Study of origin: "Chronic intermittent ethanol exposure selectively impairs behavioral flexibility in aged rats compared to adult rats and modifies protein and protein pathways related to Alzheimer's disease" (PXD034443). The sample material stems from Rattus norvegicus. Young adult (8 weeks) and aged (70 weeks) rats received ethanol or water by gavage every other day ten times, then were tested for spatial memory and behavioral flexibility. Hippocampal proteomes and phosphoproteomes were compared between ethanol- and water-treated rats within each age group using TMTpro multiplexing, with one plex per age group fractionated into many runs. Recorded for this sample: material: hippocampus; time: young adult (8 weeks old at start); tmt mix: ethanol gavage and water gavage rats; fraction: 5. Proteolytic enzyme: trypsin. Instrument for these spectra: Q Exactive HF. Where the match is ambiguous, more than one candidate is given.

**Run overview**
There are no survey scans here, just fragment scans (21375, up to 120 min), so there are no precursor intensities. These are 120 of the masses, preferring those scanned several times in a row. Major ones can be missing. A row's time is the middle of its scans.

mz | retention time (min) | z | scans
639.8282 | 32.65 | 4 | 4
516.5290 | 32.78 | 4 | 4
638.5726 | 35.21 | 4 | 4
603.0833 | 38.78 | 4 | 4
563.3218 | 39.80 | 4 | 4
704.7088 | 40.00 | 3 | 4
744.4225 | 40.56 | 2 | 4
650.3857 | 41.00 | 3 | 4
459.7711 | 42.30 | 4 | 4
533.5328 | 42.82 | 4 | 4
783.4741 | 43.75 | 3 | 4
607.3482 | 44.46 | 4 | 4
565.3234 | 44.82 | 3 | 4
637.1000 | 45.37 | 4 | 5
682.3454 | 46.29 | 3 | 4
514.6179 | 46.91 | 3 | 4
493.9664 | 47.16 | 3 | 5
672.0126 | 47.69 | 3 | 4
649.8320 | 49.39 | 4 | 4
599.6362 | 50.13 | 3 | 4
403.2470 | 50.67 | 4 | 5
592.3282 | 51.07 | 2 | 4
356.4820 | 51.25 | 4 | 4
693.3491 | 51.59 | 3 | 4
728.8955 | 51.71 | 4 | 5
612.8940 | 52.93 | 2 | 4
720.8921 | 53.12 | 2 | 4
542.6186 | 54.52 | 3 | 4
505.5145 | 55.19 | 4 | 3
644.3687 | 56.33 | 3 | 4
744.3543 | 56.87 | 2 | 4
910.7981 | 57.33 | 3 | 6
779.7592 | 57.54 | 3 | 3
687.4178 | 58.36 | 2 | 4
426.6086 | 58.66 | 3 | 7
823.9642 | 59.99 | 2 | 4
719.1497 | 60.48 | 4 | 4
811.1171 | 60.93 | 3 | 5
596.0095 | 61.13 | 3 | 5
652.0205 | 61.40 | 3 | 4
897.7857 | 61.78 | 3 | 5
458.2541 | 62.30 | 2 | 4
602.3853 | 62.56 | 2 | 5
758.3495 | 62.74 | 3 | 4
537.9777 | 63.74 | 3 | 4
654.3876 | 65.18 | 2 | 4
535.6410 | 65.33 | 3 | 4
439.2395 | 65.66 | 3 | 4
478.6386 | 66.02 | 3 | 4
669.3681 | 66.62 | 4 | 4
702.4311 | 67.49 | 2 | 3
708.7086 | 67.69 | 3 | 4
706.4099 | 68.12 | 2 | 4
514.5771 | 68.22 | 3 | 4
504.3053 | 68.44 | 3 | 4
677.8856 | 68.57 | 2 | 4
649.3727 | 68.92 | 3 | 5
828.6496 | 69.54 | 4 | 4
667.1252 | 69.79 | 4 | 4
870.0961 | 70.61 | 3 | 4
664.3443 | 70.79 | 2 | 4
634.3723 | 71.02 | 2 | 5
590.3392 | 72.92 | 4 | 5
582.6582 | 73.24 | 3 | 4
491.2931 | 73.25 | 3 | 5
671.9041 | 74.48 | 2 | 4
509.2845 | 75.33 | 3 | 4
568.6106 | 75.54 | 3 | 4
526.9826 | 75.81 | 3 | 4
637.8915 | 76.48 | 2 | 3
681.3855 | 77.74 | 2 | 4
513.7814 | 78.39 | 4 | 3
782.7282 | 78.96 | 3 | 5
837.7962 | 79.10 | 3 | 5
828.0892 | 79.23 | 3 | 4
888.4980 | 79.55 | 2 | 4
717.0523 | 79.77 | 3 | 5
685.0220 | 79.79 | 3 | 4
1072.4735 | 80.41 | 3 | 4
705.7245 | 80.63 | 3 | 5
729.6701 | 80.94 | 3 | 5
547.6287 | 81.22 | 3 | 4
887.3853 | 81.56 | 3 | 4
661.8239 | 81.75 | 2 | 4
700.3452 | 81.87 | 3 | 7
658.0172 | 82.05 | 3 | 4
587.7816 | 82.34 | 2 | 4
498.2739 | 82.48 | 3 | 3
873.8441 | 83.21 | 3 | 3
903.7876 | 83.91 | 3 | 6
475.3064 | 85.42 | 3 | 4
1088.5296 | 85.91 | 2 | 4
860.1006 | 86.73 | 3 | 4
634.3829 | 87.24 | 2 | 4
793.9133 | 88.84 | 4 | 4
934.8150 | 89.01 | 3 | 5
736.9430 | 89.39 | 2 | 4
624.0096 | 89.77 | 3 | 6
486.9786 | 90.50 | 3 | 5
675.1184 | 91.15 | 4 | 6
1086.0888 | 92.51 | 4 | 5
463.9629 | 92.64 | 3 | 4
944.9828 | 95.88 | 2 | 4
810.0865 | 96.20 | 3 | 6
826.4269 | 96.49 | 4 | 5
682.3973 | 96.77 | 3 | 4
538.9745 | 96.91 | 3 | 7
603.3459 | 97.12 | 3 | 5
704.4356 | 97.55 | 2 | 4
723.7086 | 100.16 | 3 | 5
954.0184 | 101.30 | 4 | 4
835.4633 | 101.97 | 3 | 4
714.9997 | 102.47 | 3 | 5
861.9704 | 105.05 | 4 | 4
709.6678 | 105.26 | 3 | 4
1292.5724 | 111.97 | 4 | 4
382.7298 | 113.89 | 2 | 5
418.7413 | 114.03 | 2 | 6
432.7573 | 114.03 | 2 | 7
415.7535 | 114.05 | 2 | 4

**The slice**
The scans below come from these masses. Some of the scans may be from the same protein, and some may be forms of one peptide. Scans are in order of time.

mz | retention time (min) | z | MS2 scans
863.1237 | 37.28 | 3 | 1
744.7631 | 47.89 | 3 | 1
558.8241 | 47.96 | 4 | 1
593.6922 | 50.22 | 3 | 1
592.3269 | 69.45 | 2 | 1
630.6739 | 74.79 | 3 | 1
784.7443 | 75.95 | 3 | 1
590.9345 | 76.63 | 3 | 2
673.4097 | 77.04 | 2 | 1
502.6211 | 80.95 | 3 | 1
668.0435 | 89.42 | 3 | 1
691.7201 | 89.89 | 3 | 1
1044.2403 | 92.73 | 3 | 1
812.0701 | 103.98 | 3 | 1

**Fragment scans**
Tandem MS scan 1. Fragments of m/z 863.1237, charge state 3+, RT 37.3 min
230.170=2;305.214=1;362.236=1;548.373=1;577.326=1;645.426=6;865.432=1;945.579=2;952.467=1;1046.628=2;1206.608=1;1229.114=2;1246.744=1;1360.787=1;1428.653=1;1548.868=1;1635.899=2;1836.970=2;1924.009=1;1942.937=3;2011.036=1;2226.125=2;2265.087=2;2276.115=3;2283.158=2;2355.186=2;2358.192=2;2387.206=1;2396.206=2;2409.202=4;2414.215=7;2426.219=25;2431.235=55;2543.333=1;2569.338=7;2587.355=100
Matched peaks: prec = 2587.36 | y3 = 645.43 | b19 = 1942.94 | y7 = 1046.63 | y16 = 1836.97 | y13 = 1635.90 | y6 = 945.58 | y21 = 2226.13 | y18 = 2011.04 | y9 = 1246.74 | b8 = 865.43 | y17 = 1924.01 | intact tag = 305.21 | y12 = 1548.87 | b4 = 577.33 | b14 = 1428.65 | b1 = 362.24 | b9 = 952.47 | y2 = 548.37 | y10 = 1360.79
ID: [TMTpro]-GGGTSSGGSSSTNSLTGSRPPK[TMTpro]
Confidence: strong, 90%
From: Estrogen-induced osteoclastogenesis regulator 1 (Eeig1, M0RAC2)

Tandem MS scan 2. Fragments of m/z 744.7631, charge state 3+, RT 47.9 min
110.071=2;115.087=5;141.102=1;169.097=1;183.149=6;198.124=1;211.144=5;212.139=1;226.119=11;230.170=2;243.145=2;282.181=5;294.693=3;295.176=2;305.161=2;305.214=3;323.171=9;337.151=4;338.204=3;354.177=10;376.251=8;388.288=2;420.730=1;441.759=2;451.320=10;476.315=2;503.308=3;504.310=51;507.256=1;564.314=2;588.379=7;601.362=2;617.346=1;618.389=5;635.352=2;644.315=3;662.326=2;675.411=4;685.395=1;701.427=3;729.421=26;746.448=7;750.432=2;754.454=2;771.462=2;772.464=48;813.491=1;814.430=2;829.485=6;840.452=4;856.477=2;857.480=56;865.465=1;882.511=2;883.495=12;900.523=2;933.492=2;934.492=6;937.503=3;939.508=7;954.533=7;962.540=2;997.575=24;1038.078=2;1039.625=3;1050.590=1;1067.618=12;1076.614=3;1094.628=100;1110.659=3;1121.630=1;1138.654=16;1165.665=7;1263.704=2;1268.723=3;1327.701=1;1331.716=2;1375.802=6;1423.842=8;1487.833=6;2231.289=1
Matched peaks: y7 = 1094.63 | b5 = 857.48 | b2 = 504.31 | y4 = 772.46 | b4 = 729.42 | y6 = 997.58 | b8 = 1138.65 | b7 = 1067.62 | y5-NH3 = 883.50 | internal QP = 226.12 | y1 = 451.32 | internal QPQ = 354.18 | internal PPQ = 323.17 | b1 = 376.25 | b6 = 954.53 | y2 = 588.38 | y8 = 1165.67 | y10 = 1375.80 | internal PL-CO = 183.15 | a5 = 829.49 | internal PL = 211.14 | internal PLA = 282.18 | y3 = 675.41 | b5-NH3 = 840.45 | y7-H2O = 1076.61 | y2 2+ = 294.69 | a4 = 701.43 | b6-NH3 = 937.50 | a7 = 1039.63 | a8 = 1110.66 | internal PPQPSH = 644.32 | intact tag = 305.21 | a2 = 476.32 | y13-NH3 2+ = 856.48 | y5-H2O = 882.51 | y4-H2O = 754.45 | y5-H2O 2+ = 441.76 | imm. H = 110.07 | b3 = 601.36 | y5 = 900.52 | internal PQQPLA = 635.35 | internal PQQPL = 564.31 | b8-NH3 = 1121.63 | internal PPQPS = 507.26 | b7-NH3 = 1050.59 | internal QP-CO = 198.12 | internal AP-CO = 141.10 | internal AP = 169.10
ID: [TMTpro]-AQPQQPLAPPQPSHK[TMTpro]
Confidence: very strong, 99%
From: Rap guanine nucleotide exchange factor 2 (Rapgef2, A0ABK0LJJ5)

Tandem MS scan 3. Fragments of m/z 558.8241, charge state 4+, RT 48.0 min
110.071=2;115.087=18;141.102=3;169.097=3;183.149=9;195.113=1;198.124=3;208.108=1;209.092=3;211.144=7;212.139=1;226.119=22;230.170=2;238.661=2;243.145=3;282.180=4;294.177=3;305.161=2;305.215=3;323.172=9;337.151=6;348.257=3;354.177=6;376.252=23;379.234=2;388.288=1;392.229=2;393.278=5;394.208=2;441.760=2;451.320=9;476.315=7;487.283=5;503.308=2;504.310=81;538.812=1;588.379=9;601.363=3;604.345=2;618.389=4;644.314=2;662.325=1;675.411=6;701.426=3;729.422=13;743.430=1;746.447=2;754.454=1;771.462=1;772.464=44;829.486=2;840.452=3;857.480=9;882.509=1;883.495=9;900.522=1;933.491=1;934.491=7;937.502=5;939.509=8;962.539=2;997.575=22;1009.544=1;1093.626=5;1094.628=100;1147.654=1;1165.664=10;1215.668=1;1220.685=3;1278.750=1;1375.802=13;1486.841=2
The same neutral mass as scan 2, in a different charge state and at about the same time. The peaks in common include that scan's y2, y3, y4, y5, y6, y7, y8 and y10.
Matched peaks: y7 = 1094.63 | b2 = 504.31 | y4 = 772.46 | b1 = 376.25 | y6 = 997.58 | internal QP = 226.12 | y10 = 1375.80 | b4 = 729.42 | y8 = 1165.66 | y5-NH3 = 883.50 | y2 = 588.38 | internal PL-CO = 183.15 | y1 = 451.32 | b5 = 857.48 | internal PPQ = 323.17 | internal PL = 211.14 | a2 = 476.32 | internal QPQ = 354.18 | y3 = 675.41 | b2-NH3 = 487.28 | b6-NH3 = 937.50 | internal PLA = 282.18 | b5-NH3 = 840.45 | intact tag = 305.22 | internal QP-CO = 198.12 | b3 = 601.36 | a4 = 701.43 | internal AP-CO = 141.10 | internal AP = 169.10 | a1 = 348.26 | internal PLAPPQ = 604.35 | y11-NH3 = 1486.84 | internal PLAP = 379.23 | internal APPQ = 394.21 | y5-H2O 2+ = 441.76 | imm. H = 110.07 | internal PPQPSH = 644.31 | a5 = 829.49 | y8-H2O = 1147.65 | y9 = 1278.75 | y4-H2O = 754.45 | y5 = 900.52 | y7-H2O 2+ = 538.81 | y5-H2O = 882.51 | internal PP = 195.11 | y11-H2O 2+ = 743.43
ID: [TMTpro]-AQPQQPLAPPQPSHK[TMTpro]
Confidence: very strong, 99%
From: Rap guanine nucleotide exchange factor 2 (Rapgef2, A0ABK0LJJ5)

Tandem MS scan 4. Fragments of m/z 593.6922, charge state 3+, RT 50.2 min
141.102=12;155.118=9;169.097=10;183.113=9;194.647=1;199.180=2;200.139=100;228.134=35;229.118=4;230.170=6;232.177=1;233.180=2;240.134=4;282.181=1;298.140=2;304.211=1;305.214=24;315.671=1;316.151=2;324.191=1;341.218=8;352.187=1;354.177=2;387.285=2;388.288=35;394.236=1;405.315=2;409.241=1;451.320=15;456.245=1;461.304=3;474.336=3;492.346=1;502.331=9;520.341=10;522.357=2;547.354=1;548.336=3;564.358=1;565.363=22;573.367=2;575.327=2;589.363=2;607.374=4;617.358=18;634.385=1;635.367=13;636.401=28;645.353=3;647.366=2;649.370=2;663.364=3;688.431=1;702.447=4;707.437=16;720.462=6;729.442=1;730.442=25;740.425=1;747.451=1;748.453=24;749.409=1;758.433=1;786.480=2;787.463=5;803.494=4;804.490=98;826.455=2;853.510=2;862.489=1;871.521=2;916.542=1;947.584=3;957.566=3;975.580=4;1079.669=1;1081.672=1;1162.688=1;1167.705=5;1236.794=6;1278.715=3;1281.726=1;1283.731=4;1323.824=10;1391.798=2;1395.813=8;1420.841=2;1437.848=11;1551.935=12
Matched peaks: a2 = 200.14 | y5 = 804.49 | b2 = 228.13 | y3 = 636.40 | intact tag = 305.21 | internal LDSK[TMTpro] = 748.45 | y2 = 565.36 | internal DSK[TMTpro]-H2O = 617.36 | y4 = 707.44 | y1 = 451.32 | internal DSK[TMTpro] = 635.37 | internal PA-CO = 141.10 | y9 = 1551.94 | internal SK[TMTpro] = 520.34 | internal PA = 169.10 | y7 = 1323.82 | internal SK[TMTpro]-H2O = 502.33 | b3 = 341.22 | y6 = 1236.79 | y5-NH3 = 787.46 | b6 = 975.58 | internal PAA = 240.13 | internal LD = 229.12 | y2-NH3 = 548.34 | a6 = 947.58 | b6-H2O = 957.57 | y8-H2O = 1420.84 | internal PAAN = 354.18 | internal LDS-H2O = 298.14 | internal LDS = 316.15 | y2-H2O = 547.35 | internal SK[TMTpro]-CO = 492.35 | internal SK[TMTpro]PA = 688.43 | y5-NH3 2+ = 394.24 | b3-NH3 = 324.19 | b4 = 456.25
ID: NILDSK[TMTpro]PAANK[TMTpro]
Confidence: very strong, 99%
From: Coronin (Coro1c, A6J220)

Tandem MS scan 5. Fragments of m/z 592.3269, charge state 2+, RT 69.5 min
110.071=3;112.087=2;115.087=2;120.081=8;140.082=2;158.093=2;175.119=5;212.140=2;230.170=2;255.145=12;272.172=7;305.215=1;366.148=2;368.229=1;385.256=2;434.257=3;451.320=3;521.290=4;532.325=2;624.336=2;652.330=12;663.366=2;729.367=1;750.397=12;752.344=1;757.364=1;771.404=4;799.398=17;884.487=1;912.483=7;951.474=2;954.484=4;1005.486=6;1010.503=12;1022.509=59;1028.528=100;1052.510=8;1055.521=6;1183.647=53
Matched peaks: prec = 1183.65 | b4 = 799.40 | y6 = 750.40 | y2-NH3 = 255.15 | b3 = 652.33 | imm. F = 120.08 | y2 = 272.17 | b5 = 912.48 | y1 = 175.12 | a4 = 771.40 | b2 = 521.29 | b1 = 434.26 | imm. R-NH3 = 112.09 | internal SMF = 366.15 | y5 = 663.37 | y1-NH3 = 158.09 | a3 = 624.34 | y3 = 385.26 | y4 = 532.33 | a5 = 884.49 | y3-NH3 = 368.23 | intact tag = 305.22
ID: [TMTpro]-ESMFLPR
Confidence: very strong, 99%
From: Rap guanine nucleotide exchange factor 2 (Rapgef2, A0ABK0LJJ5)

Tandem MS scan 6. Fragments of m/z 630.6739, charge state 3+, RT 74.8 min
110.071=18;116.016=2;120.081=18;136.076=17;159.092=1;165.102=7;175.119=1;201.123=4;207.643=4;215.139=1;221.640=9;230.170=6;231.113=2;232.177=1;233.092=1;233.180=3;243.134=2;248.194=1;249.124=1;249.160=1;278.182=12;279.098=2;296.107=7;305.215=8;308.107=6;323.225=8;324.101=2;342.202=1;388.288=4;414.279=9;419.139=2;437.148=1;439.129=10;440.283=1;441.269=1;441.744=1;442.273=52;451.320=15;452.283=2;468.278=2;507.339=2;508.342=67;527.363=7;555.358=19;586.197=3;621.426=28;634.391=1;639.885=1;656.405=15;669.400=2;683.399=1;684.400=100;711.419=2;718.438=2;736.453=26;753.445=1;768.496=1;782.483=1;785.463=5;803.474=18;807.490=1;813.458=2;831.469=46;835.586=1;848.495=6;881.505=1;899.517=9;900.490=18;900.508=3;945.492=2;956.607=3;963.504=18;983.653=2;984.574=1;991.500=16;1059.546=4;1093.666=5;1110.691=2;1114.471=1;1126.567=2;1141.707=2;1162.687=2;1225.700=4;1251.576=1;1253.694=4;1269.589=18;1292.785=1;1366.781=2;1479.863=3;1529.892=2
Matched peaks: b3 = 684.40 | y2 = 508.34 | b1 = 442.27 | b4 = 831.47 | y3 = 621.43 | y4 = 736.45 | b2 = 555.36 | imm. H = 110.07 | b7 = 1269.59 | imm. F = 120.08 | a4 = 803.47 | a5 = 963.50 | imm. Y = 136.08 | b5 = 991.50 | y1 = 451.32 | a3 = 656.41 | b2 2+ = 278.18 | internal C[Carbamidomethyl]YD = 439.13 | b1 2+ = 221.64 | y5 = 899.52 | a1 = 414.28 | intact tag = 305.22 | internal C[Carbamidomethyl]Y-CO = 296.11 | a2 = 527.36 | internal FC[Carbamidomethyl] = 308.11 | y6 = 1059.55 | internal FC[Carbamidomethyl]YD = 586.20 | internal LE = 243.13 | internal YD = 279.10 | b4-H2O = 813.46 | y4-H2O = 718.44 | internal EFC[Carbamidomethyl]-H2O = 419.14 | internal C[Carbamidomethyl]Y = 324.10 | b7-H2O = 1251.58 | y5-NH3 2+ = 441.74 | internal EFC[Carbamidomethyl] = 437.15 | y5-H2O = 881.51 | internal LE-CO = 215.14
ID: [TMTpro]-HLEFC[Carbamidomethyl]YDLGK[TMTpro]
Confidence: very strong, 99%
From: Agrin (Agrn, F1LPF2)

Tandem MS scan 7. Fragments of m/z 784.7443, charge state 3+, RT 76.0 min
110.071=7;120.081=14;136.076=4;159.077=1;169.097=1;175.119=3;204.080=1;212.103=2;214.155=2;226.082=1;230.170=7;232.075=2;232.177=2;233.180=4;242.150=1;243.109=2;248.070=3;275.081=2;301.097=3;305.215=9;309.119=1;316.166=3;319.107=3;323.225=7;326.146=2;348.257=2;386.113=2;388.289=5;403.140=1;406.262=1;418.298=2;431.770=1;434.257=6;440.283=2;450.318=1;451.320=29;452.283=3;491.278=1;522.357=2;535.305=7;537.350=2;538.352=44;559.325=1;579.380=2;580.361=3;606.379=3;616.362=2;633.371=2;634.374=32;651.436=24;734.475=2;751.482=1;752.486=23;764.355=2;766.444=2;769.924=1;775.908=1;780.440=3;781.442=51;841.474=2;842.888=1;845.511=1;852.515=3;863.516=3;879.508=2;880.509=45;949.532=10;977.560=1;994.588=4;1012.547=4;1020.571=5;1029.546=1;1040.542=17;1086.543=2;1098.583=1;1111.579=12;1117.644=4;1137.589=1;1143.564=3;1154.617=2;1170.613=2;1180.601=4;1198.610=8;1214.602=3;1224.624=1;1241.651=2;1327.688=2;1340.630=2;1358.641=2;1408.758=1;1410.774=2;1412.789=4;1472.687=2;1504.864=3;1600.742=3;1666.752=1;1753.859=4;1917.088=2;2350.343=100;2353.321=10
Matched peaks: b4 = 781.44 | b5 = 880.51 | y2 = 538.35 | b3 = 634.37 | y1 = 451.32 | y3 = 651.44 | y4 = 752.49 | b6 = 1040.54 | imm. F = 120.08 | b7 = 1111.58 | intact tag = 305.22 | b8 = 1198.61 | b2 = 535.31 | b1 = 434.26 | a6 = 1012.55 | b8-H2O = 1180.60 | y6 = 994.59 | b11 = 1600.74 | a3 = 606.38 | internal SC[Carbamidomethyl] = 248.07 | internal C[Carbamidomethyl]AS = 319.11 | a5 = 852.52 | y5-NH3 = 863.52 | internal C[Carbamidomethyl]AS-H2O = 301.10 | internal NQ = 243.11 | b3-H2O = 616.36 | internal C[Carbamidomethyl]N = 275.08 | y8 = 1241.65 | b10 = 1472.69 | y7 = 1154.62 | internal C[Carbamidomethyl]A = 232.08 | y4-H2O = 734.48 | b9-H2O = 1340.63 | a8 = 1170.61 | b9 = 1358.64 | y8-NH3 = 1224.62 | y6-NH3 = 977.56 | internal AS = 159.08 | internal C[Carbamidomethyl]A-CO = 204.08 | internal C[Carbamidomethyl]NQ = 403.14 | a1 = 406.26 | y5-H2O 2+ = 431.77 | y7-NH3 = 1137.59
ID: [TMTpro]-ETVFVC[Carbamidomethyl]ASC[Carbamidomethyl]NQTLSK[TMTpro]
Confidence: very strong, 99%
From: Protrudin (Zfyve27, Q6P7B7)

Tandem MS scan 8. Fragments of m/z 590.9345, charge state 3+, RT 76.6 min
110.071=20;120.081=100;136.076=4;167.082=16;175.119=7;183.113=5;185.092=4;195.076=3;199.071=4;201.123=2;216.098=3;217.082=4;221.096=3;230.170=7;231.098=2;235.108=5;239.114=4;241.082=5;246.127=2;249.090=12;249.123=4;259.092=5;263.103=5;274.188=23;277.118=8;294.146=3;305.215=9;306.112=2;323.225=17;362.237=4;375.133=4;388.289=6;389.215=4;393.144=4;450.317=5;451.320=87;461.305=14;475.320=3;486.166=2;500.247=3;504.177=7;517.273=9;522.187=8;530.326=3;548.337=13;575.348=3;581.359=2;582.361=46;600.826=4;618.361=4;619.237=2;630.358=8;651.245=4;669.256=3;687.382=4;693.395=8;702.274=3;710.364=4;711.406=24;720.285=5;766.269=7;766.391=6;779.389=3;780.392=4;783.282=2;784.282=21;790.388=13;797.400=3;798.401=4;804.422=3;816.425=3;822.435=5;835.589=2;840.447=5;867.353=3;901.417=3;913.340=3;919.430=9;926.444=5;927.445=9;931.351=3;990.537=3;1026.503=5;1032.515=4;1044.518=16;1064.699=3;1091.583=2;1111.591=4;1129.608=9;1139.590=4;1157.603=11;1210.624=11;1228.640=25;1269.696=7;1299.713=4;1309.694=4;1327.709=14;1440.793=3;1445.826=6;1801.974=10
Matched peaks: imm. F = 120.08 | y1 = 451.32 | y2 = 582.36 | y3 = 711.41 | b7 = 784.28 | b2 = 249.09 | intact tag = 305.22 | b5 = 522.19 | y3-H2O = 693.40 | internal EF = 277.12 | b5-H2O = 504.18 | b7-H2O = 766.27 | internal EE-H2O = 241.08 | internal EE = 259.09 | y4 = 840.45 | b7-CH4SO = 720.29 | internal FD = 263.10 | internal FD-CO = 235.11 | y4-H2O = 822.44 | b6-H2O = 651.25 | internal SE-H2O = 199.07 | internal EF-CO = 249.12 | internal SE = 217.08 | b4 = 393.14 | b2-CH4SO = 185.09 | b4-H2O = 375.13 | b6 = 669.26 | b8-H2O = 913.34 | a2 = 221.10 | b8-CH4SO = 867.35 | b8 = 931.35 | b3 = 306.11 | internal EE-CO = 231.10
ID: M[Oxidation]TGSEFDFEEMK[TMTpro]
Confidence: very strong, 99%
From: Rab GDP dissociation inhibitor beta (Gdi2, P50399)

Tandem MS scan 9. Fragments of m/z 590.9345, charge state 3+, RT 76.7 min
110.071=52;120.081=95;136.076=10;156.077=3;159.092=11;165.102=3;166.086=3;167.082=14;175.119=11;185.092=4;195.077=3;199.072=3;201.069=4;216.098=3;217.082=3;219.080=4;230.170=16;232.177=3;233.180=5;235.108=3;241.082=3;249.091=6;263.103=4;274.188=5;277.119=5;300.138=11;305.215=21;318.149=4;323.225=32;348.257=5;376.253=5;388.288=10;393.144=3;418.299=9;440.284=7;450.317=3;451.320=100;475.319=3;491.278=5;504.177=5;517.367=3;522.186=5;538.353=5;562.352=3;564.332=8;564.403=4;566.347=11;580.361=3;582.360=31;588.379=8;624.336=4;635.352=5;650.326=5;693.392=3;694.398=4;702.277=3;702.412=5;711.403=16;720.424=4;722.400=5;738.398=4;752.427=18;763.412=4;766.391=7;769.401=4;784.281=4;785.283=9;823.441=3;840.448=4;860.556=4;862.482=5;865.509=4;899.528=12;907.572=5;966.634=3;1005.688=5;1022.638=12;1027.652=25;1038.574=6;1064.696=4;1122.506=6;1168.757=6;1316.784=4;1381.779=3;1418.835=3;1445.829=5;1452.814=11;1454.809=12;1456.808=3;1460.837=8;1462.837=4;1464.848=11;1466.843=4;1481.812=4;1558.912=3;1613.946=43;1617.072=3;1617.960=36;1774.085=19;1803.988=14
Same precursor as scan 8 and at about the same time. Shared peaks include scan 8's b2, b4, b5, b7, y1, y2, y3 and y4.
Matched peaks: y1 = 451.32 | imm. F = 120.08 | y2 = 582.36 | intact tag = 305.22 | y3 = 711.40 | b2 = 249.09 | b5-H2O = 504.18 | b5 = 522.19 | y4 = 840.45 | b2-CH4SO = 185.09 | b7 = 784.28 | b4 = 393.14 | y3-H2O = 693.39
ID: M[Oxidation]TGSEFDFEEMK[TMTpro]
Confidence: very strong, 99%
From: Rab GDP dissociation inhibitor beta (Gdi2, P50399)

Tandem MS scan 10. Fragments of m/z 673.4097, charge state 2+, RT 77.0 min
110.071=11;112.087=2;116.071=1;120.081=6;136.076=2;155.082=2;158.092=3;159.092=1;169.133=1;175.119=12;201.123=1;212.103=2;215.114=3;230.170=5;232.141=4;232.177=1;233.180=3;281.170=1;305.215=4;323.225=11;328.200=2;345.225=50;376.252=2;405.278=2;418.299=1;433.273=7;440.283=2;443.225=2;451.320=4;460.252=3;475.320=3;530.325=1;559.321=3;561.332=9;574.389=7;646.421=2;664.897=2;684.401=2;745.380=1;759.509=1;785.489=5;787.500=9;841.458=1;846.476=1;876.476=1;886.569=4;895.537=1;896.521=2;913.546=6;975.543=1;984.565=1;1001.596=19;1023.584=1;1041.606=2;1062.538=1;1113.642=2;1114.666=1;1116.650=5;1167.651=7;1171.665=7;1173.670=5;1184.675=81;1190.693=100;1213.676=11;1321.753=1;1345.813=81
Matched peaks: prec = 1345.81 | y3 = 345.23 | b6 = 1001.60 | y1 = 175.12 | b4 = 787.50 | b2 = 561.33 | b1 = 433.27 | y8 = 913.55 | y7 = 785.49 | intact tag = 305.22 | b5 = 886.57 | y2 = 232.14 | y1-NH3 = 158.09 | y2-NH3 = 215.11 | y4 = 460.25 | y5 = 559.32 | a3 = 646.42 | imm. R-NH3 = 112.09 | y4-NH3 = 443.23 | y8-NH3 = 896.52 | prec-NH3 2+ = 664.90 | y3-NH3 = 328.20 | a1 = 405.28 | a4 = 759.51 | y8-H2O = 895.54 | b6-NH3 = 984.57
ID: [TMTpro]-QQLLVDIGR
Confidence: very strong, 99%
From: Gasdermin domain containing 1 (Predicted), isoform CRA_a (Gsdmd, A6HS22)

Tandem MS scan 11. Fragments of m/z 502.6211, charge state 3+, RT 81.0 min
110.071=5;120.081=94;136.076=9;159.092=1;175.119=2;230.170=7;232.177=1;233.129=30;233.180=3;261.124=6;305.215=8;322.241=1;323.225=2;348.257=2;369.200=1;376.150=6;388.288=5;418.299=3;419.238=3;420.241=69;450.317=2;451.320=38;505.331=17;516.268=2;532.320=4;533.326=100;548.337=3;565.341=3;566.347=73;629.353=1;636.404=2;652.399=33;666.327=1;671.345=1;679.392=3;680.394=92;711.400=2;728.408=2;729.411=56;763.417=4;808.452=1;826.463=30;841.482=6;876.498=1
Matched peaks: b2 = 533.33 | imm. F = 120.08 | b3 = 680.39 | y2 = 566.35 | b1 = 420.24 | y3 = 729.41 | y1 = 451.32 | a3 = 652.40 | internal PY-CO = 233.13 | y4 = 826.46 | a2 = 505.33 | imm. Y = 136.08 | intact tag = 305.22 | internal PYD = 376.15 | internal PY = 261.12 | y2-H2O = 548.34 | y3-H2O = 711.40 | y4-H2O = 808.45
ID: [TMTpro]-DLFPYDK[TMTpro]
Confidence: very strong, 99%
From: Hepatoma-derived growth factor-related protein 2 (Hdgfl2, Q925G1)

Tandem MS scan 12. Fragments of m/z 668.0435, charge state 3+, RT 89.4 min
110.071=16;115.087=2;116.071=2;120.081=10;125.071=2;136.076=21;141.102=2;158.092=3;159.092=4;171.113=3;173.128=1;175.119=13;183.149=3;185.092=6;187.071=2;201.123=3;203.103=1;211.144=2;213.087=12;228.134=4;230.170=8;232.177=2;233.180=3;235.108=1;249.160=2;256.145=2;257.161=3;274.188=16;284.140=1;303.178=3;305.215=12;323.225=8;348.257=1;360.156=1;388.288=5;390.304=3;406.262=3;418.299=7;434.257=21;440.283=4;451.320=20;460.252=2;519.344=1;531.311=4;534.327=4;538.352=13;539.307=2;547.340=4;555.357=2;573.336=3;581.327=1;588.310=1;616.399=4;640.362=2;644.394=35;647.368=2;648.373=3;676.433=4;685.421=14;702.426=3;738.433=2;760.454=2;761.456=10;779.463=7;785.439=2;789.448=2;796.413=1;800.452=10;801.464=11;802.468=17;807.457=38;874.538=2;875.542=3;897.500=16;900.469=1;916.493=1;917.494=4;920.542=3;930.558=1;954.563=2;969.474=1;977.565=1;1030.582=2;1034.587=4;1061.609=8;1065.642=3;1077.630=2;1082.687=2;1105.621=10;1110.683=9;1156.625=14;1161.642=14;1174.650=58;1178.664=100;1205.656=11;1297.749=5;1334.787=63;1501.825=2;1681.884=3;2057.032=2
Matched peaks: b4 = 807.46 | b3 = 644.39 | b1 = 434.26 | imm. Y = 136.08 | y1 = 451.32 | y5 = 897.50 | y3 = 685.42 | y2 = 538.35 | intact tag = 305.22 | y4 = 800.45 | b8 = 1105.62 | imm. F = 120.08 | a4 = 779.46 | a3 = 616.40 | b2 = 531.31 | b7 = 1034.59 | internal IGG = 228.13 | b5 = 920.54 | a1 = 406.26 | a8 = 1077.63 | b4-H2O = 789.45 | internal PDF = 360.16 | b6 = 977.57
ID: [TMTpro]-EPLYIGGAPDFSK[TMTpro]
Confidence: very strong, 99%
From: Agrin (Agrn, F1LPF2)
Another precursor seems to contribute: [TMTpro]-LDNLLGEVR/2 at m/z 666.89, with y1 = 175.12 | y2 = 274.19 | y4 = 460.25 | y5 = 573.34 | b3 = 647.37 | b4 = 760.45 | b6 = 930.56

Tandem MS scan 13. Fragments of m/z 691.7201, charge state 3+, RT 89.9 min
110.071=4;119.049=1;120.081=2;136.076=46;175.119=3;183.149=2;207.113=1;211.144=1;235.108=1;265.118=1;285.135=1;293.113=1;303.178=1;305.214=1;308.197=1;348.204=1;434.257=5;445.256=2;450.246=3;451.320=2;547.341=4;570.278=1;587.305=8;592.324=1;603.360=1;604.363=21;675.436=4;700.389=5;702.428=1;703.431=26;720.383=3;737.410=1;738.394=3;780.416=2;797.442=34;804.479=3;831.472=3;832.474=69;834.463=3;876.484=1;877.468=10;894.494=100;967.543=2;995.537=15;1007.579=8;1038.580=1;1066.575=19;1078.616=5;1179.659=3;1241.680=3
Matched peaks: y7 = 894.49 | b5 = 832.47 | imm. Y = 136.08 | y6 = 797.44 | b4 = 703.43 | b3 = 604.36 | b7 = 1066.58 | b6 = 995.54 | y7-NH3 = 877.47 | y4 = 587.31 | y8 = 1007.58 | y9 = 1078.62 | y5 = 700.39 | b1 = 434.26 | b2 = 547.34 | a4 = 675.44 | imm. H = 110.07 | y3 = 450.25 | a5 = 804.48 | b8 = 1179.66 | internal PPLHFQ = 720.38 | y1 = 175.12 | y10 = 1241.68 | a6 = 967.54 | y6-NH3 = 780.42 | internal PPLH = 445.26 | internal LP-CO = 183.15 | imm. F = 120.08 | y4-NH3 = 570.28 | internal PPLHF = 592.32 | a7 = 1038.58 | internal HF = 285.14 | internal EY-CO = 265.12 | internal YA = 235.11 | internal YA-CO = 207.11 | internal PLH = 348.20 | y2 = 303.18 | internal EY = 293.11 | intact tag = 305.21 | internal LPP = 308.20 | internal LP = 211.14
ID: [TMTpro]-ELGVEYALPPLHFQR
Confidence: very strong, 99%
From: Small ribosomal subunit protein uS15m (Mrps15, Q5XI37)

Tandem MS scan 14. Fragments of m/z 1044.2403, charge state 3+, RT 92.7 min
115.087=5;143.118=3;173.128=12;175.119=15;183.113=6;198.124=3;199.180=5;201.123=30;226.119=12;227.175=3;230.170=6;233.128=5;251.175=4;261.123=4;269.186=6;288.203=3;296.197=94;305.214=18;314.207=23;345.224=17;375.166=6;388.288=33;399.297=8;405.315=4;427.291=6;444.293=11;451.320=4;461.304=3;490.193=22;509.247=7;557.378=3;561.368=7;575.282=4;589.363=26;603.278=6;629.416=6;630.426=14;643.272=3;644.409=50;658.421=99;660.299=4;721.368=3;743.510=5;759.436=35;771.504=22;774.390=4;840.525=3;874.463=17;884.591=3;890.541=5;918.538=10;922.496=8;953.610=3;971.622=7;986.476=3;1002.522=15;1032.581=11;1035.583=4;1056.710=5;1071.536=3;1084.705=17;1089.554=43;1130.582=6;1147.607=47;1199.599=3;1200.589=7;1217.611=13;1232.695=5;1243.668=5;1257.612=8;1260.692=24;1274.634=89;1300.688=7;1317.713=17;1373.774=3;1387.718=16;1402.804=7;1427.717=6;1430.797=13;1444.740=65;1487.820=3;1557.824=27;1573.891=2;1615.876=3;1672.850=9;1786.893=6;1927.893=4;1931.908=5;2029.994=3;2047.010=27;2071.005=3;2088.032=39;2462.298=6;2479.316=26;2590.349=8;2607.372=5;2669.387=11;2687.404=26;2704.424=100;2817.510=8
Matched peaks: y22 = 2704.42 | internal PQK[TMTpro] = 658.42 | b3-H2O = 296.20 | y12 = 1274.63 | y14 = 1444.74 | y6 = 644.41 | y10 = 1089.55 | y7 = 759.44 | b2 = 201.12 | y15 = 1557.82 | y19 = 2047.01 | b22 = 2687.40 | y20 = 2479.32 | b3 = 314.21 | internal LPQK[TMTpro] = 771.50 | internal PYND = 490.19 | intact tag = 305.21 | y8 = 874.46 | b7 = 1084.71 | y3 = 345.22 | y13 = 1387.72 | y9 = 1002.52 | y1 = 175.12 | y11 = 1217.61 | internal PQ = 226.12 | a2 = 173.13 | internal PQK[TMTpro]PYN = 1032.58 | y4 = 444.29 | internal PQK[TMTpro]PY = 918.54 | y16 = 1672.85 | y12-NH3 = 1257.61 | y23 = 2817.51 | a4 = 399.30 | y21-NH3 = 2590.35 | internal QK[TMTpro] = 561.37 | y11-NH3 = 1200.59 | y14-NH3 = 1427.72 | internal PYN = 375.17 | y20-NH3 = 2462.30 | internal PYNDI = 603.28 | b4 = 427.29 | y17 = 1786.89 | b2-H2O = 183.11 | y21 = 2607.37 | a7 = 1056.71 | internal IL-CO = 199.18 | internal PY-CO = 233.13 | internal PY = 261.12 | internal PYNDIG = 660.30 | y5 = 557.38 | internal PQ-CO = 198.12 | y10-H2O = 1071.54 | y19-NH3 = 2029.99 | y11-H2O = 1199.60 | internal IL = 227.18 | y2 = 288.20 | b11 = 1573.89
ID: ISILPQK[TMTpro]PYNDIGIGQSQDDSIVGLR
Confidence: very strong, 99%
From: Rap guanine nucleotide exchange factor 2 (Rapgef2, A0ABK0LJJ5)

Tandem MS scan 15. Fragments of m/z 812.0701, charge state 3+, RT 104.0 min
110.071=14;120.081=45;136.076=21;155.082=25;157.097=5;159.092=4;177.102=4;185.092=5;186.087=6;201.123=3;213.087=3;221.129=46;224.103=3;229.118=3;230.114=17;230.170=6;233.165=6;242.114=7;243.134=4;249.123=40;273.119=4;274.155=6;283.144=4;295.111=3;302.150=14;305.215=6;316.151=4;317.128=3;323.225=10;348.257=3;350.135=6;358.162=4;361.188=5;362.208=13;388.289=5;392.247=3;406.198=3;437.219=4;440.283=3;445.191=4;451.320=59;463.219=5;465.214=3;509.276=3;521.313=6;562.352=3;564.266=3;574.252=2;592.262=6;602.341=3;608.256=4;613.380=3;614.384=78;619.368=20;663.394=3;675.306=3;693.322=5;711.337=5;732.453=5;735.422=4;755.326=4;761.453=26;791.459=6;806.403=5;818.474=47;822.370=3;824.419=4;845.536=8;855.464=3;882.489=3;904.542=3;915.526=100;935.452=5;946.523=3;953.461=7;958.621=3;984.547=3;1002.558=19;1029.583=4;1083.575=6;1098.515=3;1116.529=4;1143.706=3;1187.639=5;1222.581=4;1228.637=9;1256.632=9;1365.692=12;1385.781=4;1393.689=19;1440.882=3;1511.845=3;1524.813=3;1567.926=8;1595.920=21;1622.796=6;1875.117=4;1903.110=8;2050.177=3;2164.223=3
Matched peaks: y5 = 915.53 | y2 = 614.38 | y1 = 451.32 | y4 = 818.47 | a2 = 221.13 | imm. F = 120.08 | b2 = 249.12 | y3 = 761.45 | internal PG = 155.08 | imm. Y = 136.08 | y6 = 1002.56 | internal PGF = 302.15 | b3 = 362.21 | b8 = 953.46 | internal SPG = 242.11 | intact tag = 305.22 | internal GQ = 186.09 | internal FSD = 350.14 | internal IFSD = 463.22 | b6 = 711.34 | y8 = 1187.64 | b8-H2O = 935.45 | b6-H2O = 693.32 | internal SP-CO = 157.10 | internal SP = 185.09 | internal LE = 243.13 | internal GQS = 273.12 | internal SDLE = 445.19 | b7 = 824.42 | b9 = 1116.53 | internal DLE = 358.16 | internal SDL = 316.15 | internal MGQ = 317.13 | internal YM = 295.11 | y6-H2O = 984.55 | internal DL-CO = 201.12 | b4 = 509.28 | internal DL = 229.12 | internal PGFY = 465.21 | b9-H2O = 1098.52 | internal SPG-H2O = 224.10 | internal LEY = 406.20
ID: TFIFSDLEYMGQSPGFYK[TMTpro]
Confidence: very strong, 99%
From: Tryptophan--tRNA ligase, cytoplasmic (Wars1, Q6P7B0)

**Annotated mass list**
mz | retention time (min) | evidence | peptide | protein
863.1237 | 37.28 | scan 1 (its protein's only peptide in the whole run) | [TMTpro]-GGGTSSGGSSSTNSLTGSRPPK[TMTpro] | Eeig1 (rests on one peptide)
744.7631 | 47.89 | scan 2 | [TMTpro]-AQPQQPLAPPQPSHK[TMTpro] | Rapgef2
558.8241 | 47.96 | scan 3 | [TMTpro]-AQPQQPLAPPQPSHK[TMTpro] | Rapgef2
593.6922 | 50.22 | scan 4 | NILDSK[TMTpro]PAANK[TMTpro] | Coro1c
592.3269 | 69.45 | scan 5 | [TMTpro]-ESMFLPR | Rapgef2
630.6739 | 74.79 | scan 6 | [TMTpro]-HLEFC[Carbamidomethyl]YDLGK[TMTpro] | Agrn
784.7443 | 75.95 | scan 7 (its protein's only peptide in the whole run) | [TMTpro]-ETVFVC[Carbamidomethyl]ASC[Carbamidomethyl]NQTLSK[TMTpro] | Zfyve27 (rests on one peptide)
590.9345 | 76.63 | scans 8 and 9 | M[Oxidation]TGSEFDFEEMK[TMTpro] | Gdi2
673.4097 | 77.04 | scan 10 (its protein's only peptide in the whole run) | [TMTpro]-QQLLVDIGR | Gsdmd (rests on one peptide)
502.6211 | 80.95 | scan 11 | [TMTpro]-DLFPYDK[TMTpro] | Hdgfl2
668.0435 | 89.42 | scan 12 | [TMTpro]-EPLYIGGAPDFSK[TMTpro] | Agrn
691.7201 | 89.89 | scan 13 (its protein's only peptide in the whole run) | [TMTpro]-ELGVEYALPPLHFQR | Mrps15 (rests on one peptide)
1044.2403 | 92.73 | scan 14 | ISILPQK[TMTpro]PYNDIGIGQSQDDSIVGLR | Rapgef2
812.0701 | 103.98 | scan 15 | TFIFSDLEYMGQSPGFYK[TMTpro] | Wars1

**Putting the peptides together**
- Scans 2, 3, 5 and 14: 3 peptides of Rap guanine nucleotide exchange factor 2 (Rapgef2, A0ABK0LJJ5). These scans cover residues 86-92, 703-728 and 1195-1209 of its 1657 residues.
- Scans 6 and 12: 2 peptides of Agrin (Agrn, F1LPF2). These scans cover residues 1697-1706 and 1763-1775 of its 2066 residues.